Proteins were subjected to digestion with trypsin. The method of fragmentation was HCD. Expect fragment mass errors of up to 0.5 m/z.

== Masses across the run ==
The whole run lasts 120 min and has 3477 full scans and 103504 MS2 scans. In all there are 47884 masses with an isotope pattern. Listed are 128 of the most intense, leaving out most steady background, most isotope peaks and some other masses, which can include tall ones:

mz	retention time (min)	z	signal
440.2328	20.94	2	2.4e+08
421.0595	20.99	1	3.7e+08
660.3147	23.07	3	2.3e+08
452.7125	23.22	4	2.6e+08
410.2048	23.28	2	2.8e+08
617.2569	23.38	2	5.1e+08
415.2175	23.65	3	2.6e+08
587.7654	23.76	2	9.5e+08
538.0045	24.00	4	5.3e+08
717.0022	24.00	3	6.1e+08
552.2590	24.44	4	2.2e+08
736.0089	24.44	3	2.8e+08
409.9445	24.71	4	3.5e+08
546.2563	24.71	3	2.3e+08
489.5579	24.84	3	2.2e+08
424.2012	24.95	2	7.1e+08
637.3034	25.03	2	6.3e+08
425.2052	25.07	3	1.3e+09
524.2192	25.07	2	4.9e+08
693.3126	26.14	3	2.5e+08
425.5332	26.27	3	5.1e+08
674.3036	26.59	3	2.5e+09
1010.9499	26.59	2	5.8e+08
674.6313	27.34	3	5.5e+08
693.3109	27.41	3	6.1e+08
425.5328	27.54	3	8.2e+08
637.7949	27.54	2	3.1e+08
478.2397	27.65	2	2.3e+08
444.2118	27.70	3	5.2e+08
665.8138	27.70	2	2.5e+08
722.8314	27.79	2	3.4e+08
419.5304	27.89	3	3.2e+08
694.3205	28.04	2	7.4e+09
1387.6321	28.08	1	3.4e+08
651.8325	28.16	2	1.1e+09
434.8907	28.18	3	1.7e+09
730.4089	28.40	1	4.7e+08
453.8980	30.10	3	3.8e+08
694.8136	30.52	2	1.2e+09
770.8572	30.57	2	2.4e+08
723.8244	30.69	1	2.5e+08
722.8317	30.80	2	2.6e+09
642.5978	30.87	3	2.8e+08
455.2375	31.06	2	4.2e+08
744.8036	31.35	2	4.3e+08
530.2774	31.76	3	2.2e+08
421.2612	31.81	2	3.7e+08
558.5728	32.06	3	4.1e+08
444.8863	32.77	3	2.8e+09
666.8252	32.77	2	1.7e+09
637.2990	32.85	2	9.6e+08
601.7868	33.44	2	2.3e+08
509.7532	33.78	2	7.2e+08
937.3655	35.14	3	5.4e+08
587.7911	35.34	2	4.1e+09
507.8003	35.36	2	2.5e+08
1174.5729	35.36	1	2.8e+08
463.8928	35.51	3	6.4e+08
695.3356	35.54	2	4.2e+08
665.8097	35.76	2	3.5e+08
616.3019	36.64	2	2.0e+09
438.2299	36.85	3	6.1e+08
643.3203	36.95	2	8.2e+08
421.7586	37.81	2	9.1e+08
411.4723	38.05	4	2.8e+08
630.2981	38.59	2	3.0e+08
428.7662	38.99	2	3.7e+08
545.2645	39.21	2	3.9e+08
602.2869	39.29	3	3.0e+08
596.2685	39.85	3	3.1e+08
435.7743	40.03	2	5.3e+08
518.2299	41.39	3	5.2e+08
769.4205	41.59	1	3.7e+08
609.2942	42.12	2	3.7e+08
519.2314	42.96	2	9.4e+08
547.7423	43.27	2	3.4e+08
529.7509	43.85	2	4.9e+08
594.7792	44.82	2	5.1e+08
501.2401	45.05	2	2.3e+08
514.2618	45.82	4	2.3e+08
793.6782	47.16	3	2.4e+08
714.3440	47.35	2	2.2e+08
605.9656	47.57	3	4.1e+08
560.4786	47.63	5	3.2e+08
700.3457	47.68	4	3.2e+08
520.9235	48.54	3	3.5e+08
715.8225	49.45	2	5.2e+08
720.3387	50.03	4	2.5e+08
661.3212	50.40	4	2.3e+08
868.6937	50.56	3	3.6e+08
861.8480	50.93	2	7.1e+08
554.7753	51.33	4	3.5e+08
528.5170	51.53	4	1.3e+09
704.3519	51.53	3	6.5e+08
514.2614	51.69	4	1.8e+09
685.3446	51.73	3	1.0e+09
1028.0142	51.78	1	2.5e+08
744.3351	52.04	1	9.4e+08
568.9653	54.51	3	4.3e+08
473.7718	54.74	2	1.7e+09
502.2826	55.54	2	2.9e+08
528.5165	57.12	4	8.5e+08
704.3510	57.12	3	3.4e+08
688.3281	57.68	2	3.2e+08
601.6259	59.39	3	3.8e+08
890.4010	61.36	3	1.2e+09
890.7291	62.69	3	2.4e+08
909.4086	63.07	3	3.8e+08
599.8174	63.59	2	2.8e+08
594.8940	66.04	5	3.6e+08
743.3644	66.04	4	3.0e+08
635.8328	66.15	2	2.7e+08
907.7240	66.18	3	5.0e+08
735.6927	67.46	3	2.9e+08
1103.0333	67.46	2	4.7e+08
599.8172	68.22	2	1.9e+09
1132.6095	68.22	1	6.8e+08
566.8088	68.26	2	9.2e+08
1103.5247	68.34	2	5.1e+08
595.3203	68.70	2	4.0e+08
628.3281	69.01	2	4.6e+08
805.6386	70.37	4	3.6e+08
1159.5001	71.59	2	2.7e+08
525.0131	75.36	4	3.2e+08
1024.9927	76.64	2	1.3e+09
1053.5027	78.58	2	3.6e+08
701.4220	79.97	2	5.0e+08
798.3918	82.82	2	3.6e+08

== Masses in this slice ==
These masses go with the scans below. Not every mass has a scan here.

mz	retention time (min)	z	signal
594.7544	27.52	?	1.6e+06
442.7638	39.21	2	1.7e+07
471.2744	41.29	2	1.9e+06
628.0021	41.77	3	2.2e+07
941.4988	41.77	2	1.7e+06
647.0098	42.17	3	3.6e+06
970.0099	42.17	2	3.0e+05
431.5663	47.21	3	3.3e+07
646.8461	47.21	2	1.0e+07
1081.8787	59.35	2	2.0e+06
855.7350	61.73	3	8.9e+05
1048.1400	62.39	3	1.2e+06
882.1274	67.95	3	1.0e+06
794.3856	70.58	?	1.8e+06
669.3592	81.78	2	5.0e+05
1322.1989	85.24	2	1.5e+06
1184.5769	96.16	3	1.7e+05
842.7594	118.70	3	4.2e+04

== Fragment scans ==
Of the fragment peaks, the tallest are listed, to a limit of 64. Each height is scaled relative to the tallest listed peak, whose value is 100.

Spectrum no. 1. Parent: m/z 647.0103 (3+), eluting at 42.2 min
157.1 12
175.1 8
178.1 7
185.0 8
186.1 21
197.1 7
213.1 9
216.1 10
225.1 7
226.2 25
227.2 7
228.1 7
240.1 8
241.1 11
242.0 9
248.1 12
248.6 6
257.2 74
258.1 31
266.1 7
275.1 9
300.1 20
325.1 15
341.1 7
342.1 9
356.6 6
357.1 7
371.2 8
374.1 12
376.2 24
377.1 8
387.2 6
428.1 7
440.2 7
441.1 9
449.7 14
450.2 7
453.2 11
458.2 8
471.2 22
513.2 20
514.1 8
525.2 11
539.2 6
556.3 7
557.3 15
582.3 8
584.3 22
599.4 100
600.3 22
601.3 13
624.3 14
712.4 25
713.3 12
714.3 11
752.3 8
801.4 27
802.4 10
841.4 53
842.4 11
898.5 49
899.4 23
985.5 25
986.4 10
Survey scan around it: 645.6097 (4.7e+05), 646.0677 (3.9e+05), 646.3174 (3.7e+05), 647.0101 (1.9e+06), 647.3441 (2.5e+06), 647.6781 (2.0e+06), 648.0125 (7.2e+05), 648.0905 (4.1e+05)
Interpreted peaks: 275.1 = y2 +QK | 374.1 = y3 +V | 599.4 = y5 +PQ | 300.1 = y5++ | 714.3 = y6 +D | 801.4 = y7 +S | 898.5 = y8 +P | 449.7 = y8++ | 985.5 = y9 +S | 186.1 = b1 +[+57.0215]-K | 342.1 = b3 +VG | 471.2 = b4 +E | 584.3 = b5 +L | 712.4 = b6 +Q | 356.6 = b6++ | 841.4 = b7 +E | 582.3 = y5-NH3 | 325.1 = b3-NH3 | 453.2 = b4-H2O | 257.2 = a2 | 600.3 = y5 isotope | 713.3 = b6 isotope | 802.4 = y7 isotope | 842.4 = b7 isotope | 899.4 = y8 isotope | 986.4 = y9 isotope
Sequence: [+57.0215]-KVGELQELSPSDPQVQK, 70% or something else, 30%

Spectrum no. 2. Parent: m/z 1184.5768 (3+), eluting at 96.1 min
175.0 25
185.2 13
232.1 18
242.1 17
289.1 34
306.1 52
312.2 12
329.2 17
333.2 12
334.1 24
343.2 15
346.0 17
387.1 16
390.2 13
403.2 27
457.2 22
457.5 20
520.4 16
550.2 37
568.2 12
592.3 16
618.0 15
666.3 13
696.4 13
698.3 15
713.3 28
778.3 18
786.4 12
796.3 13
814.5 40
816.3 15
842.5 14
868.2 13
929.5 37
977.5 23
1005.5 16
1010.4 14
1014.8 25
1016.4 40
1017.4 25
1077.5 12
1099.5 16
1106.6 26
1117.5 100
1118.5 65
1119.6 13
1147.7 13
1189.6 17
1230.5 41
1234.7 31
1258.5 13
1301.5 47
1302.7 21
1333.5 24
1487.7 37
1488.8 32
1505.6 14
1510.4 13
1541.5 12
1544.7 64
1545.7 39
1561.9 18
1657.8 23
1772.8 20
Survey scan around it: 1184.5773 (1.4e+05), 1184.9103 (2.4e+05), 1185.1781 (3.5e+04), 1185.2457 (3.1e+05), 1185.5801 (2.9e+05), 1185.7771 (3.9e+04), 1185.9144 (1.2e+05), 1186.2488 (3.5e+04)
Interpreted peaks: 175.0 = y1 +R | 232.1 = y2 +G | 403.2 = y4 +GN | 550.2 = y5 +F | 713.3 = y6 +Y | 929.5 = y8 +SE | 1016.4 = y9 +S | 1117.5 = y10 +T | 1230.5 = y11 +I | 1301.5 = y12 +A | 1487.7 = y14 +GE | 1544.7 = y15 +G | 1657.8 = y16 +L | 1772.8 = y17 +D | 1333.5 = y24++ | 334.1 = b2 +WF | 1147.7 = b10 | 329.2 = y3-NH3 | 1099.5 = y10-H2O | 306.1 = a2 | 1118.5 = y10 isotope | 1302.7 = y12 isotope | 1488.8 = y14 isotope | 1545.7 = y15 isotope
Sequence: WFPSGSKPFIYQEVIDLGGEAITSSEYFGNGR, 99%

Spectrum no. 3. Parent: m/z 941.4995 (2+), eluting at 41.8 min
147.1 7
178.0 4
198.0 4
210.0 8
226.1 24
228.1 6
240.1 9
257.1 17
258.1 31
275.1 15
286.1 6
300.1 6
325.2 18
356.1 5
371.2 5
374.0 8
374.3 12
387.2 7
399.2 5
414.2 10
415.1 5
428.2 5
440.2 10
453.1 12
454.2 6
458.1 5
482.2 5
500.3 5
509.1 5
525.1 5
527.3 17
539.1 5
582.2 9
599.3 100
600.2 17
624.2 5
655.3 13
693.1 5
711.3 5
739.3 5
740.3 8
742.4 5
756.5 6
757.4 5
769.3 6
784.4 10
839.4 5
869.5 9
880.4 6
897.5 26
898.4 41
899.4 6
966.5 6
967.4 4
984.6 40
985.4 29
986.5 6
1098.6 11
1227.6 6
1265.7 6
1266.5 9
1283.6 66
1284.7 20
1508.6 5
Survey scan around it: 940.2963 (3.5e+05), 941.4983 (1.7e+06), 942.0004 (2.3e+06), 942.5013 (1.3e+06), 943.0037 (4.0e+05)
Interpreted peaks: 147.1 = y1 +K | 275.1 = y2 +Q | 374.3 = y3 +V | 599.3 = y5 +PQ | 898.4 = y8 +PSD | 985.4 = y9 +S | 1098.6 = y10 +L | 1227.6 = y11 +E | 228.1 = b2 +KV | 414.2 = b4 +GE | 527.3 = b5 +L | 655.3 = b6 +Q | 784.4 = b7 +E | 897.5 = b8 +L | 984.6 = b9 +S | 1283.6 = b12 +PSD | 1508.6 = b14 +PQ | 258.1 = y2-NH3 | 582.2 = y5-NH3 | 509.1 = b5-H2O | 966.5 = b9-H2O | 1265.7 = b12-H2O | 756.5 = a7 | 869.5 = a8 | 257.1 = a3 or y2-H2O | 600.2 = y5 isotope | 899.4 = y8 isotope | 986.5 = y9 isotope | 1284.7 = b12 isotope
Sequence: KVGELQELSPSDPQVQK, 99%

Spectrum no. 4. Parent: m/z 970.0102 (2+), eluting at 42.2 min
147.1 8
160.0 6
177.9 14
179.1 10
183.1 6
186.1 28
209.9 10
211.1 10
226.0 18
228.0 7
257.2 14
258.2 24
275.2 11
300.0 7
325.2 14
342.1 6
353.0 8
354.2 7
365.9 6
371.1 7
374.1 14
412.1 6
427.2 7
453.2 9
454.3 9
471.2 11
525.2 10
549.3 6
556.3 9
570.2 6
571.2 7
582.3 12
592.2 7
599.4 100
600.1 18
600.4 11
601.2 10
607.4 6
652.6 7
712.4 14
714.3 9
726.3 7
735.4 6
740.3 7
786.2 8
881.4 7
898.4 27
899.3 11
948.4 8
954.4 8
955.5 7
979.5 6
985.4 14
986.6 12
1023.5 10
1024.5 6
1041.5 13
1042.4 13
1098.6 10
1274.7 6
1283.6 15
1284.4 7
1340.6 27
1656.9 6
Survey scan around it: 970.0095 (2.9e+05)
Compared with scan 3, this peptide measures about 57.02 Da heavier. Shared peaks include that scan's y1, y2, y3, y5, y8, y9 and y10. Shifted by that mass: scan 3's b4 to 471.2, b6 to 712.4, b8 to 954.4, b9 to 1041.5, b12 to 1340.6.
Interpreted peaks: 147.1 = y1 +K | 275.2 = y2 +Q | 374.1 = y3 +V | 599.4 = y5 +PQ | 714.3 = y6 +D | 898.4 = y8 +PS | 985.4 = y9 +S | 1098.6 = y10 +L | 735.4 = y13++ +LQE | 186.1 = b1 +[+57.0215]-K | 342.1 = b3 +VG | 471.2 = b4 +E | 712.4 = b6 +LQ | 954.4 = b8 +EL | 1041.5 = b9 +S | 1340.6 = b12 +PSD | 258.2 = y2-NH3 | 582.3 = y5-NH3 | 881.4 = y8-NH3 | 325.2 = b3-NH3 | 453.2 = b4-H2O | 1023.5 = b9-H2O | 257.2 = a2 | 556.3 = a5 | 899.3 = y8 isotope
Sequence: [+57.0215]-KVGELQELSPSDPQVQK, 60% or KVGE[+57.0215]LQELSPSDPQVQK, 5% or something else, 35%

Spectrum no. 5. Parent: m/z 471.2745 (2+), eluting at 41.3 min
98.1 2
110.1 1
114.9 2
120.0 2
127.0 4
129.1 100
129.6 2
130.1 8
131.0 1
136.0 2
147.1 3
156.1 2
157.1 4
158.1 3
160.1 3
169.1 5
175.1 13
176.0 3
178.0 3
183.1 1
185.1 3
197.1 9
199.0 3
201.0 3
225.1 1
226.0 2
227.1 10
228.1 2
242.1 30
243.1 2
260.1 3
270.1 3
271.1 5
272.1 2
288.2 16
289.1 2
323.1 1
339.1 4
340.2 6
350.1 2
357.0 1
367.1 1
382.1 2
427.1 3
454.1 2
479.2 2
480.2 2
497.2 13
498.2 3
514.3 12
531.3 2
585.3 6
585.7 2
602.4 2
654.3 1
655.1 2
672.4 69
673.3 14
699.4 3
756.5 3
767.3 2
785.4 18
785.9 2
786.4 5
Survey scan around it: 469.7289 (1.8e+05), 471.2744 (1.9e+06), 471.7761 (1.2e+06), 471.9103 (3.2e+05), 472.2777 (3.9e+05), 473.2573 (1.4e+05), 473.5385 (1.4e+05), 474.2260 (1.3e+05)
Interpreted peaks: 175.1 = y1 +R | 288.2 = y2 +L | 514.3 = y4 +PE | 585.3 = y5 +A | 672.4 = y6 +S | 785.4 = y7 +I | 271.1 = y2-NH3 | 339.1 = b3-H2O | 129.1 = a1 | 242.1 = a2 | 497.2 = y4-NH3 or a5 | 673.3 = y6 isotope
Sequence: [+57.0215]-VISAPELR, 85% or something else, 15%

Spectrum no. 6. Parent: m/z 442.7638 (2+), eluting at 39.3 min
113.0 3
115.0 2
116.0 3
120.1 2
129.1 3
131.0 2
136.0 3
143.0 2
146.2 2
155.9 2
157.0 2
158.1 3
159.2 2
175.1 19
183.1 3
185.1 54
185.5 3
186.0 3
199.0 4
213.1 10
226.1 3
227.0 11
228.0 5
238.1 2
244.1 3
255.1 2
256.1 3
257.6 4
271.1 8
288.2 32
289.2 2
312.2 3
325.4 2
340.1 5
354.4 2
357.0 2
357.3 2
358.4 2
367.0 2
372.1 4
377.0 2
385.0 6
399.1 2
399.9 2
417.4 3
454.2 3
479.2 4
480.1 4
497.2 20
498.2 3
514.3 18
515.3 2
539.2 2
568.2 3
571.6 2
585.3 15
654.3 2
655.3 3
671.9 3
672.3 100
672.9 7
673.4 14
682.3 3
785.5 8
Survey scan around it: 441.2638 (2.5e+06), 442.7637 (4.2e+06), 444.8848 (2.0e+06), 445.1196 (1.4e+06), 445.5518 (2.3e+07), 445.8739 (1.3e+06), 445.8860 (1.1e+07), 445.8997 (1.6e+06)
Compared with scan 5, this peptide measures about 57.02 Da lighter. The peaks in common include scan 5's y1, y2, y4, y5, y6 and y7.
Interpreted peaks: 175.1 = y1 +R | 288.2 = y2 +L | 514.3 = y4 +PE | 257.6 = y4++ | 585.3 = y5 +A | 672.3 = y6 +S | 785.5 = y7 +I | 213.1 = b2 +VI | 158.1 = y1-NH3 | 497.2 = y4-NH3 | 654.3 = y6-H2O | 655.3 = y6-NH3 | 185.1 = a2 | 498.2 = y4-NH3 isotope | 515.3 = y4 isotope
Sequence: VISAPELR, 99%

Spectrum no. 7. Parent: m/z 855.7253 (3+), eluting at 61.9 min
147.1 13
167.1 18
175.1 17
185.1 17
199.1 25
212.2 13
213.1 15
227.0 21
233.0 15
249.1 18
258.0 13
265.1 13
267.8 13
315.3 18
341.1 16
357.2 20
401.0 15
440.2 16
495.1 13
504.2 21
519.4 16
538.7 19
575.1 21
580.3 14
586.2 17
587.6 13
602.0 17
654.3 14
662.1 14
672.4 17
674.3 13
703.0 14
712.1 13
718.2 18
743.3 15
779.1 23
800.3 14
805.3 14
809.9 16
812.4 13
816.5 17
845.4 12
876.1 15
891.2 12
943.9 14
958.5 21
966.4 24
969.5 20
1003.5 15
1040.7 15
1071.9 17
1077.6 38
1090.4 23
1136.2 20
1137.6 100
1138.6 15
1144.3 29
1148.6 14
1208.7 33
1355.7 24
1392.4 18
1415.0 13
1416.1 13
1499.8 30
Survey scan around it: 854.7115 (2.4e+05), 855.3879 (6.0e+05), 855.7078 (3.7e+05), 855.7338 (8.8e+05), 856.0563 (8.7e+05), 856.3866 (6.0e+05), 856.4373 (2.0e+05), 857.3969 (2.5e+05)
Interpreted peaks: -
Sequence: no reliable match

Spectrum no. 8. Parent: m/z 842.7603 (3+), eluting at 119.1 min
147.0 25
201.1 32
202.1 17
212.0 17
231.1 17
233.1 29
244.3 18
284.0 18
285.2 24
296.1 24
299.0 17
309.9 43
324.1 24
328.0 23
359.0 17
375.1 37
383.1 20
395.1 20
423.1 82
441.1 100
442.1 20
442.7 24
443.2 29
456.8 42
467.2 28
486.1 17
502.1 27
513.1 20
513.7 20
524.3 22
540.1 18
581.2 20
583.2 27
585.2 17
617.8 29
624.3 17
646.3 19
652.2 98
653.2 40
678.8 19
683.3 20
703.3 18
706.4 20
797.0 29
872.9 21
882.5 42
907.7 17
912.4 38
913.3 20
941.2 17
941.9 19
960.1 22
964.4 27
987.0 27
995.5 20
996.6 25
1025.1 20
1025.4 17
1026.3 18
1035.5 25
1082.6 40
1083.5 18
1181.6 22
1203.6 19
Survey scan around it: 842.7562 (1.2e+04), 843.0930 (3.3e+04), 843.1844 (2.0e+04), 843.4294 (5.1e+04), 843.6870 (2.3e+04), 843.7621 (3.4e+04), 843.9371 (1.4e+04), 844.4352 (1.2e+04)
Interpreted peaks: -
Sequence: not identified

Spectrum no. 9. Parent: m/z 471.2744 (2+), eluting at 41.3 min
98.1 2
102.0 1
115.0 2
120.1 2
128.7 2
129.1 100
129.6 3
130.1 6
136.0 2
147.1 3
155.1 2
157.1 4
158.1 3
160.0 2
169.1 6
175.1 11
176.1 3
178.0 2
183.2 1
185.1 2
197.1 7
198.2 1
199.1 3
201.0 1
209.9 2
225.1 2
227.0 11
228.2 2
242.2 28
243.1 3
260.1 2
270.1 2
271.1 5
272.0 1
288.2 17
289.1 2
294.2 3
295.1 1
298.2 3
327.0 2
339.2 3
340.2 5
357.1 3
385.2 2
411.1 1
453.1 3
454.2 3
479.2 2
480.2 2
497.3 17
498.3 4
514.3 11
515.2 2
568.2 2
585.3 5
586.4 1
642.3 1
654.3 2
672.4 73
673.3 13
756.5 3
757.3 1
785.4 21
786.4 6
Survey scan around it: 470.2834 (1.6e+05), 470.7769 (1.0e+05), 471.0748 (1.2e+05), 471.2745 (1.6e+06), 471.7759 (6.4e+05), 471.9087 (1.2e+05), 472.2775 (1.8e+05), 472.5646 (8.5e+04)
The same precursor as scan 5 and at about the same time. The peaks in common include scan 5's y1, y2, y4, y5, y6 and y7.
Interpreted peaks: 175.1 = y1 +R | 288.2 = y2 +L | 514.3 = y4 +PE | 585.3 = y5 +A | 672.4 = y6 +S | 785.4 = y7 +I | 357.1 = b3 +[+57.0215]-VIS | 271.1 = y2-NH3 | 339.2 = b3-H2O | 129.1 = a1 | 242.2 = a2 | 497.3 = y4-NH3 or a5 | 515.2 = y4 isotope | 586.4 = y5 isotope | 673.3 = y6 isotope | 786.4 = y7 isotope
Sequence: [+57.0215]-VISAPELR, 90%

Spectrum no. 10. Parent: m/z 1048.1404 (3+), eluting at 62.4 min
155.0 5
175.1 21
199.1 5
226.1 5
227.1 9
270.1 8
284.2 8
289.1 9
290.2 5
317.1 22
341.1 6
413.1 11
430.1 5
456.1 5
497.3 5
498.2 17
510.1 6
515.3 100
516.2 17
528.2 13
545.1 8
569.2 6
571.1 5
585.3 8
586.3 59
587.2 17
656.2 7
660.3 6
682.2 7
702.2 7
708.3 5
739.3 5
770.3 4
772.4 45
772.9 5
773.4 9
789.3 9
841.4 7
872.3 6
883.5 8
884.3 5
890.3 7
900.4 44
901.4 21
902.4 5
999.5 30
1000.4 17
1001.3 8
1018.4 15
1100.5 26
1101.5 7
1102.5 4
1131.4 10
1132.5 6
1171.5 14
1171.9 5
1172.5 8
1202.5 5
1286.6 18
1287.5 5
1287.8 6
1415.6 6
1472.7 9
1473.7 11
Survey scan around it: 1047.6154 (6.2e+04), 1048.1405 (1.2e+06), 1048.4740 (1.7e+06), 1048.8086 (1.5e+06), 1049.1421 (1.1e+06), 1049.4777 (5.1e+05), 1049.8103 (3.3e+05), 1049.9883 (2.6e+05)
Interpreted peaks: 175.1 = y1 +R | 515.3 = y4 +PQD | 586.3 = y5 +A | 772.4 = y6 +W | 900.4 = y7 +Q | 999.5 = y8 +V | 1100.5 = y9 +T | 1171.5 = y10 +A | 1286.6 = y11 +D | 1415.6 = y12 +E | 708.3 = y12++ | 1472.7 = y13 +G | 317.1 = b3 +C[+57.0215]GV | 430.1 = b4 +L | 545.1 = b5 +D | 660.3 = b6 +D | 789.3 = b7 +E | 890.3 = b8 +T | 1018.4 = b9 +Q | 1131.4 = b10 +L | 1202.5 = b11 +A | 497.3 = y4-H2O | 498.2 = y4-NH3 | 569.2 = y5-NH3 | 883.5 = y7-NH3 | 528.2 = b5-NH3 | 872.3 = b8-H2O | 289.1 = a3 | 516.2 = y4 isotope | 587.2 = y5 isotope | 884.3 = y7-NH3 isotope | 901.4 = y7 isotope | 1101.5 = y9 isotope | 1132.5 = b10 isotope | 1287.5 = y11 isotope
Sequence: C[+57.0215]GVLDDETQLAGGAGPEGEDATVQWAPQDR, 99%

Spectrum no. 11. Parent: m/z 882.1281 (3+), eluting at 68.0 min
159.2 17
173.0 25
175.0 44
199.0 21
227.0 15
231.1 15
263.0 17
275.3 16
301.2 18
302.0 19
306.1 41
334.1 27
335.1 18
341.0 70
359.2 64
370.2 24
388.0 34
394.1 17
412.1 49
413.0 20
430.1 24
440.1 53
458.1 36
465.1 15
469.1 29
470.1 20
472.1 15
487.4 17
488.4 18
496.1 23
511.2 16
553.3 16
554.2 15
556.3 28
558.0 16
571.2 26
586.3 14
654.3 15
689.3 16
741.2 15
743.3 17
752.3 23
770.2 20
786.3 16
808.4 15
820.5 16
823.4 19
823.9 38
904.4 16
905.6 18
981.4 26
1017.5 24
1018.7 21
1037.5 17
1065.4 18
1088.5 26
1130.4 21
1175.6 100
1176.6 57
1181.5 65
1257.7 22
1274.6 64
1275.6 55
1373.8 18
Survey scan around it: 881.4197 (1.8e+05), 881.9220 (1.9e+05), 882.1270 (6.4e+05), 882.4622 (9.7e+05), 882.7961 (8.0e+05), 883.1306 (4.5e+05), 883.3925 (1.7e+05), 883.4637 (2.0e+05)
Interpreted peaks: 275.3 = y2 +KK | 388.0 = y3 +I | 487.4 = y4 +V | 689.3 = y6 +SD | 1017.5 = y9 +NDV | 1088.5 = y10 +A | 1175.6 = y11 +S | 1274.6 = y12 +V | 1373.8 = y13 +V | 823.9 = y16++ +GQS | 654.3 = y19+++ +SIN[+0.9840] | 1037.5 = y20++ +I | 359.2 = b3 +END | 458.1 = b4 +V | 571.2 = b5 +I | 370.2 = y3-H2O | 227.0 = b2-NH3 | 341.0 = b3-H2O | 440.1 = b4-H2O | 430.1 = a4 | 981.4 = b9-H2O or y19++ | 1176.6 = y11 isotope | 1275.6 = y12 isotope
Sequence: ENDVIISIN[+0.9840]GQSVVSANDVSDVIKK, 85% or ENDVIISINGQ[+0.9840]SVVSANDVSDVIKK, 10%

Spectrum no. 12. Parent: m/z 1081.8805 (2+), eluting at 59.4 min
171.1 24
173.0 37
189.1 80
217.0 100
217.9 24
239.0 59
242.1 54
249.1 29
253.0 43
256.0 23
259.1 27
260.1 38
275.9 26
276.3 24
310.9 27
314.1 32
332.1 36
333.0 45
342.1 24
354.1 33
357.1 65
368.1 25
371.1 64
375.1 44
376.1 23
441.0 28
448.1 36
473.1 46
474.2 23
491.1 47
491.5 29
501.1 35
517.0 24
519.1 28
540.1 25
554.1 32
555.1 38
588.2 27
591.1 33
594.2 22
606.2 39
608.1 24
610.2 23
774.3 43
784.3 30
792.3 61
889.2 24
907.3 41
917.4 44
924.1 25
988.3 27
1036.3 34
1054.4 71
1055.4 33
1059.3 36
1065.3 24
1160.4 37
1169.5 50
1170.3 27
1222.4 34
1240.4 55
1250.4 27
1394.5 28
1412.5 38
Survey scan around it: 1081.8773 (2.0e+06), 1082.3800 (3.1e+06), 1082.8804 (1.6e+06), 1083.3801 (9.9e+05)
Interpreted peaks: 253.0 = y2 +FS | 354.1 = y3 +T | 491.1 = y4 +H | 606.2 = y5 +D | 792.3 = y6 +W | 907.3 = y7 +D | 1054.4 = y8 +F | 1169.5 = y9 +D | 1240.4 = y10 +A | 1412.5 = y12 +GD | 217.0 = b2 +SE | 332.1 = b3 +D | 591.1 = b6 +GSD | 588.2 = y5-H2O | 889.2 = y7-H2O | 1394.5 = y12-H2O | 314.1 = b3-H2O | 371.1 = b4-H2O | 189.1 = a2 | 448.1 = a5 | 1055.4 = y8 isotope
Sequence: SEDGSDC[+57.0215]GDADFDWDHTFS, 99%

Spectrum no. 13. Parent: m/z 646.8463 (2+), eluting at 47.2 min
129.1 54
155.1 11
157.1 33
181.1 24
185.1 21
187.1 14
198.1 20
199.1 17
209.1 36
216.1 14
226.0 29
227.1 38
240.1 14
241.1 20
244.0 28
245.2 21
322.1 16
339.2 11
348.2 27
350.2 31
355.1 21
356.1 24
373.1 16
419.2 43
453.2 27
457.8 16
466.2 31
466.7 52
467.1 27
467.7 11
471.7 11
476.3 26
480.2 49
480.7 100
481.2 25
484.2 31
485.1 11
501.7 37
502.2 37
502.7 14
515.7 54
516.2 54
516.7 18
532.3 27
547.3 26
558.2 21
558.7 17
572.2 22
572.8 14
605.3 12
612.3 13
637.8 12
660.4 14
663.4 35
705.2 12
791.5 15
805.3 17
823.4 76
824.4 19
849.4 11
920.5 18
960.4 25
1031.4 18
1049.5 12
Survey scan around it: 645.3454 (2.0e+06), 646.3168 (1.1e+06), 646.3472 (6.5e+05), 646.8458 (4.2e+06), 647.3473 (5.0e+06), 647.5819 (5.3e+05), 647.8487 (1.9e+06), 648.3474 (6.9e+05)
Interpreted peaks: 245.2 = y2 +LL | 453.2 = y4 +HA | 663.4 = y6 +PL | 791.5 = y7 +K | 920.5 = y8 +E | 1049.5 = y9 +E | 244.0 = b2 +QD | 373.1 = b3 +E | 502.2 = b4 +E | 226.0 = b2-H2O | 355.1 = b3-H2O | 356.1 = b3-NH3 | 484.2 = b4-H2O | 612.3 = b5-H2O | 823.4 = b7-NH3 | 960.4 = b8-NH3 | 1031.4 = b9-NH3 | 216.1 = a2 | 227.1 = b2-NH3 or y2-H2O | 637.8 = precursor-H2O++ | 824.4 = b7-NH3 isotope
Sequence: QDEEKPLHALL, 99%

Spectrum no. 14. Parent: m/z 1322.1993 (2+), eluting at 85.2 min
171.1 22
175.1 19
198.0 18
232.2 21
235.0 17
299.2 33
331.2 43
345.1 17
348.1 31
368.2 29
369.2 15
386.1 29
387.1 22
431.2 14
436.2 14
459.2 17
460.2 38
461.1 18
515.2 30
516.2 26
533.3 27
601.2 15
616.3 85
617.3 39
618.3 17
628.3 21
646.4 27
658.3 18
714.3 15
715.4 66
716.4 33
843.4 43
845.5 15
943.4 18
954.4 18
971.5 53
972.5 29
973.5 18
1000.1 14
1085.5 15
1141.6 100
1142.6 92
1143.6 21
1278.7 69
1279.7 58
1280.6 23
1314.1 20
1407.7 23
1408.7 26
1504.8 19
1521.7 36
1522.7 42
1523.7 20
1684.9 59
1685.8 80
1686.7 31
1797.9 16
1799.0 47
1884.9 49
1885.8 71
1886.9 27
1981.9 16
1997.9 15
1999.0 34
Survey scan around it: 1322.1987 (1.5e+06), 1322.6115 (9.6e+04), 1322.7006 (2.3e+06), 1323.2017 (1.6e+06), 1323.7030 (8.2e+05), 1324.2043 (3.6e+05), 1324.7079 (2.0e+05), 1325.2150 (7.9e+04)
Interpreted peaks: 175.1 = y1 +R | 232.2 = y2 +G | 331.2 = y3 +V | 460.2 = y4 +E | 616.3 = y6 +GV | 715.4 = y7 +V | 843.4 = y8 +Q | 971.5 = y9 +Q | 1141.6 = y11 +GI | 1278.7 = y12 +H | 1407.7 = y13 +E | 1521.7 = y14 +N | 1684.9 = y15 +Y | 1797.9 = y16 +I | 1884.9 = y17 +S | 943.4 = y17++ | 1997.9 = y18 +L | 171.1 = b2 +GI | 299.2 = b3 +Q | 386.1 = b4 +S | 533.3 = b5 +F | 646.4 = b6 +L | 954.4 = y9-NH3 | 1504.8 = y14-NH3 | 368.2 = b4-H2O | 515.2 = b5-H2O | 628.3 = b6-H2O | 1314.1 = precursor-NH3++ | 617.3 = y6 isotope | 716.4 = y7 isotope | 972.5 = y9 isotope | 1279.7 = y12 isotope | 1522.7 = y14 isotope
Sequence: GIQSFLLSIYNEHGIQQVGVEVGR, 99%

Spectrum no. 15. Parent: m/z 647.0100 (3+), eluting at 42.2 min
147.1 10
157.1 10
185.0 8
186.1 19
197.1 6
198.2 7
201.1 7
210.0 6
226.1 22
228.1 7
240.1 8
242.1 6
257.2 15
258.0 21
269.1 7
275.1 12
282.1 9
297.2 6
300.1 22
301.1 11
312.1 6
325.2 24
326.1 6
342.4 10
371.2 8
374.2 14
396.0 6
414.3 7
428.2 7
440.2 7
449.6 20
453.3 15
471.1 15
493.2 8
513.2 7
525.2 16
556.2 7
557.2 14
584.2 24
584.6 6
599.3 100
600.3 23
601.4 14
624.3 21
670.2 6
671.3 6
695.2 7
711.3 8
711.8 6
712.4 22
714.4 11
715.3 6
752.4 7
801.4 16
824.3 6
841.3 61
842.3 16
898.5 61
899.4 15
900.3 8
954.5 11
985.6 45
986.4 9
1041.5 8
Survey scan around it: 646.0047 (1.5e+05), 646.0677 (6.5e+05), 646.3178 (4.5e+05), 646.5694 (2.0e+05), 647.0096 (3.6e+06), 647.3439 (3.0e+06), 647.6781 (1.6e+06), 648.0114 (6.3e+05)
Compared with scan 3, this peptide measures about 57.02 Da heavier. Recurring here: that scan's y1, y2, y3, y5, y8 and y9. Moved by the same mass: scan 3's b4 to 471.1, b5 to 584.2, b6 to 712.4, b7 to 841.3, b8 to 954.5.
Interpreted peaks: 147.1 = y1 +K | 275.1 = y2 +Q | 374.2 = y3 +V | 599.3 = y5 +PQ | 714.4 = y6 +D | 801.4 = y7 +S | 898.5 = y8 +P | 449.6 = y8++ | 985.6 = y9 +S | 493.2 = y9++ | 186.1 = b1 +[+57.0215]-K | 471.1 = b4 +VGE | 584.2 = b5 +L | 712.4 = b6 +Q | 841.3 = b7 +E | 954.5 = b8 +L | 1041.5 = b9 +S | 671.3 = b12++ +PSD | 325.2 = b3-NH3 | 453.3 = b4-H2O | 257.2 = a2 or y2-H2O | 600.3 = y5 isotope | 715.3 = y6 isotope | 842.3 = b7 isotope | 899.4 = y8 isotope
Sequence: [+57.0215]-KVGELQELSPSDPQVQK, 75% or K[+57.0215]VGELQELSPSDPQVQK, 10% or something else, 15%

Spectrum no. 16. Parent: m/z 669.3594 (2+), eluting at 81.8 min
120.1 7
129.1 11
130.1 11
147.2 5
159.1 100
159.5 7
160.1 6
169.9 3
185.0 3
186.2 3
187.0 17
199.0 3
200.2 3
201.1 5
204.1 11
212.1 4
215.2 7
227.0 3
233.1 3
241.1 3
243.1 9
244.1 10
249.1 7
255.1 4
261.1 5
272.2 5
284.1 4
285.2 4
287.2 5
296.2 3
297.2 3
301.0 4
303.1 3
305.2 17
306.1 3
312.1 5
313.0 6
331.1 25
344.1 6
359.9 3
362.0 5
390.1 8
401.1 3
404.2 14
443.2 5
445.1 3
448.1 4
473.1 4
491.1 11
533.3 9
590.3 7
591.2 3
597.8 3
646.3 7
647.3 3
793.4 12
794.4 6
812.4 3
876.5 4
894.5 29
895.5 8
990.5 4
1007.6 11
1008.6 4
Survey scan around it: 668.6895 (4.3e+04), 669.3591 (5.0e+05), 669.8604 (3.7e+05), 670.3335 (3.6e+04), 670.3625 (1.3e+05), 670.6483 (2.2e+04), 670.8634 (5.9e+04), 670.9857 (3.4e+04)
Interpreted peaks: 147.2 = y1 +K | 204.1 = y2 +G | 305.2 = y3 +T | 404.2 = y4 +V | 533.3 = y5 +E | 646.3 = y6 +L | 793.4 = y7 +F | 894.5 = y8 +T | 1007.6 = y9 +L | 331.1 = b3 +SGW | 129.1 = y1-H2O | 187.0 = y2-NH3 | 287.2 = y3-H2O | 876.5 = y8-H2O | 990.5 = y9-NH3 | 303.1 = a3 | 120.1 = immonium F | 159.1 = immonium W | 647.3 = y6 isotope | 794.4 = y7 isotope | 895.5 = y8 isotope | 1008.6 = y9 isotope
Sequence: SGWLTFLEVTGK, 99%

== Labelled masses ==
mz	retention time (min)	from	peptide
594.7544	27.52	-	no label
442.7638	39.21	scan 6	VISAPELR
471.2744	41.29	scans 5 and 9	[+57.0215]-VISAPELR
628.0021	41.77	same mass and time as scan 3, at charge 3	KVGELQELSPSDPQVQK
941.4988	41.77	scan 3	KVGELQELSPSDPQVQK
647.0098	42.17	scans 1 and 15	[+57.0215]-KVGELQELSPSDPQVQK (site uncertain)
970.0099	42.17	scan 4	[+57.0215]-KVGELQELSPSDPQVQK (uncertain)
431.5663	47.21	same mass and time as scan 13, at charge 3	QDEEKPLHALL
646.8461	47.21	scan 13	QDEEKPLHALL
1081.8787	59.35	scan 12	SEDGSDC[+57.0215]GDADFDWDHTFS
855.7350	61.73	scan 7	no label
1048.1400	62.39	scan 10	C[+57.0215]GVLDDETQLAGGAGPEGEDATVQWAPQDR
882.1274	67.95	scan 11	ENDVIISIN[+0.9840]GQSVVSANDVSDVIKK (site uncertain)
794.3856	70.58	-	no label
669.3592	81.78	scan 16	SGWLTFLEVTGK
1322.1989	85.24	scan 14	GIQSFLLSIYNEHGIQQVGVEVGR
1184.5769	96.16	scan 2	WFPSGSKPFIYQEVIDLGGEAITSSEYFGNGR
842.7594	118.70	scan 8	no label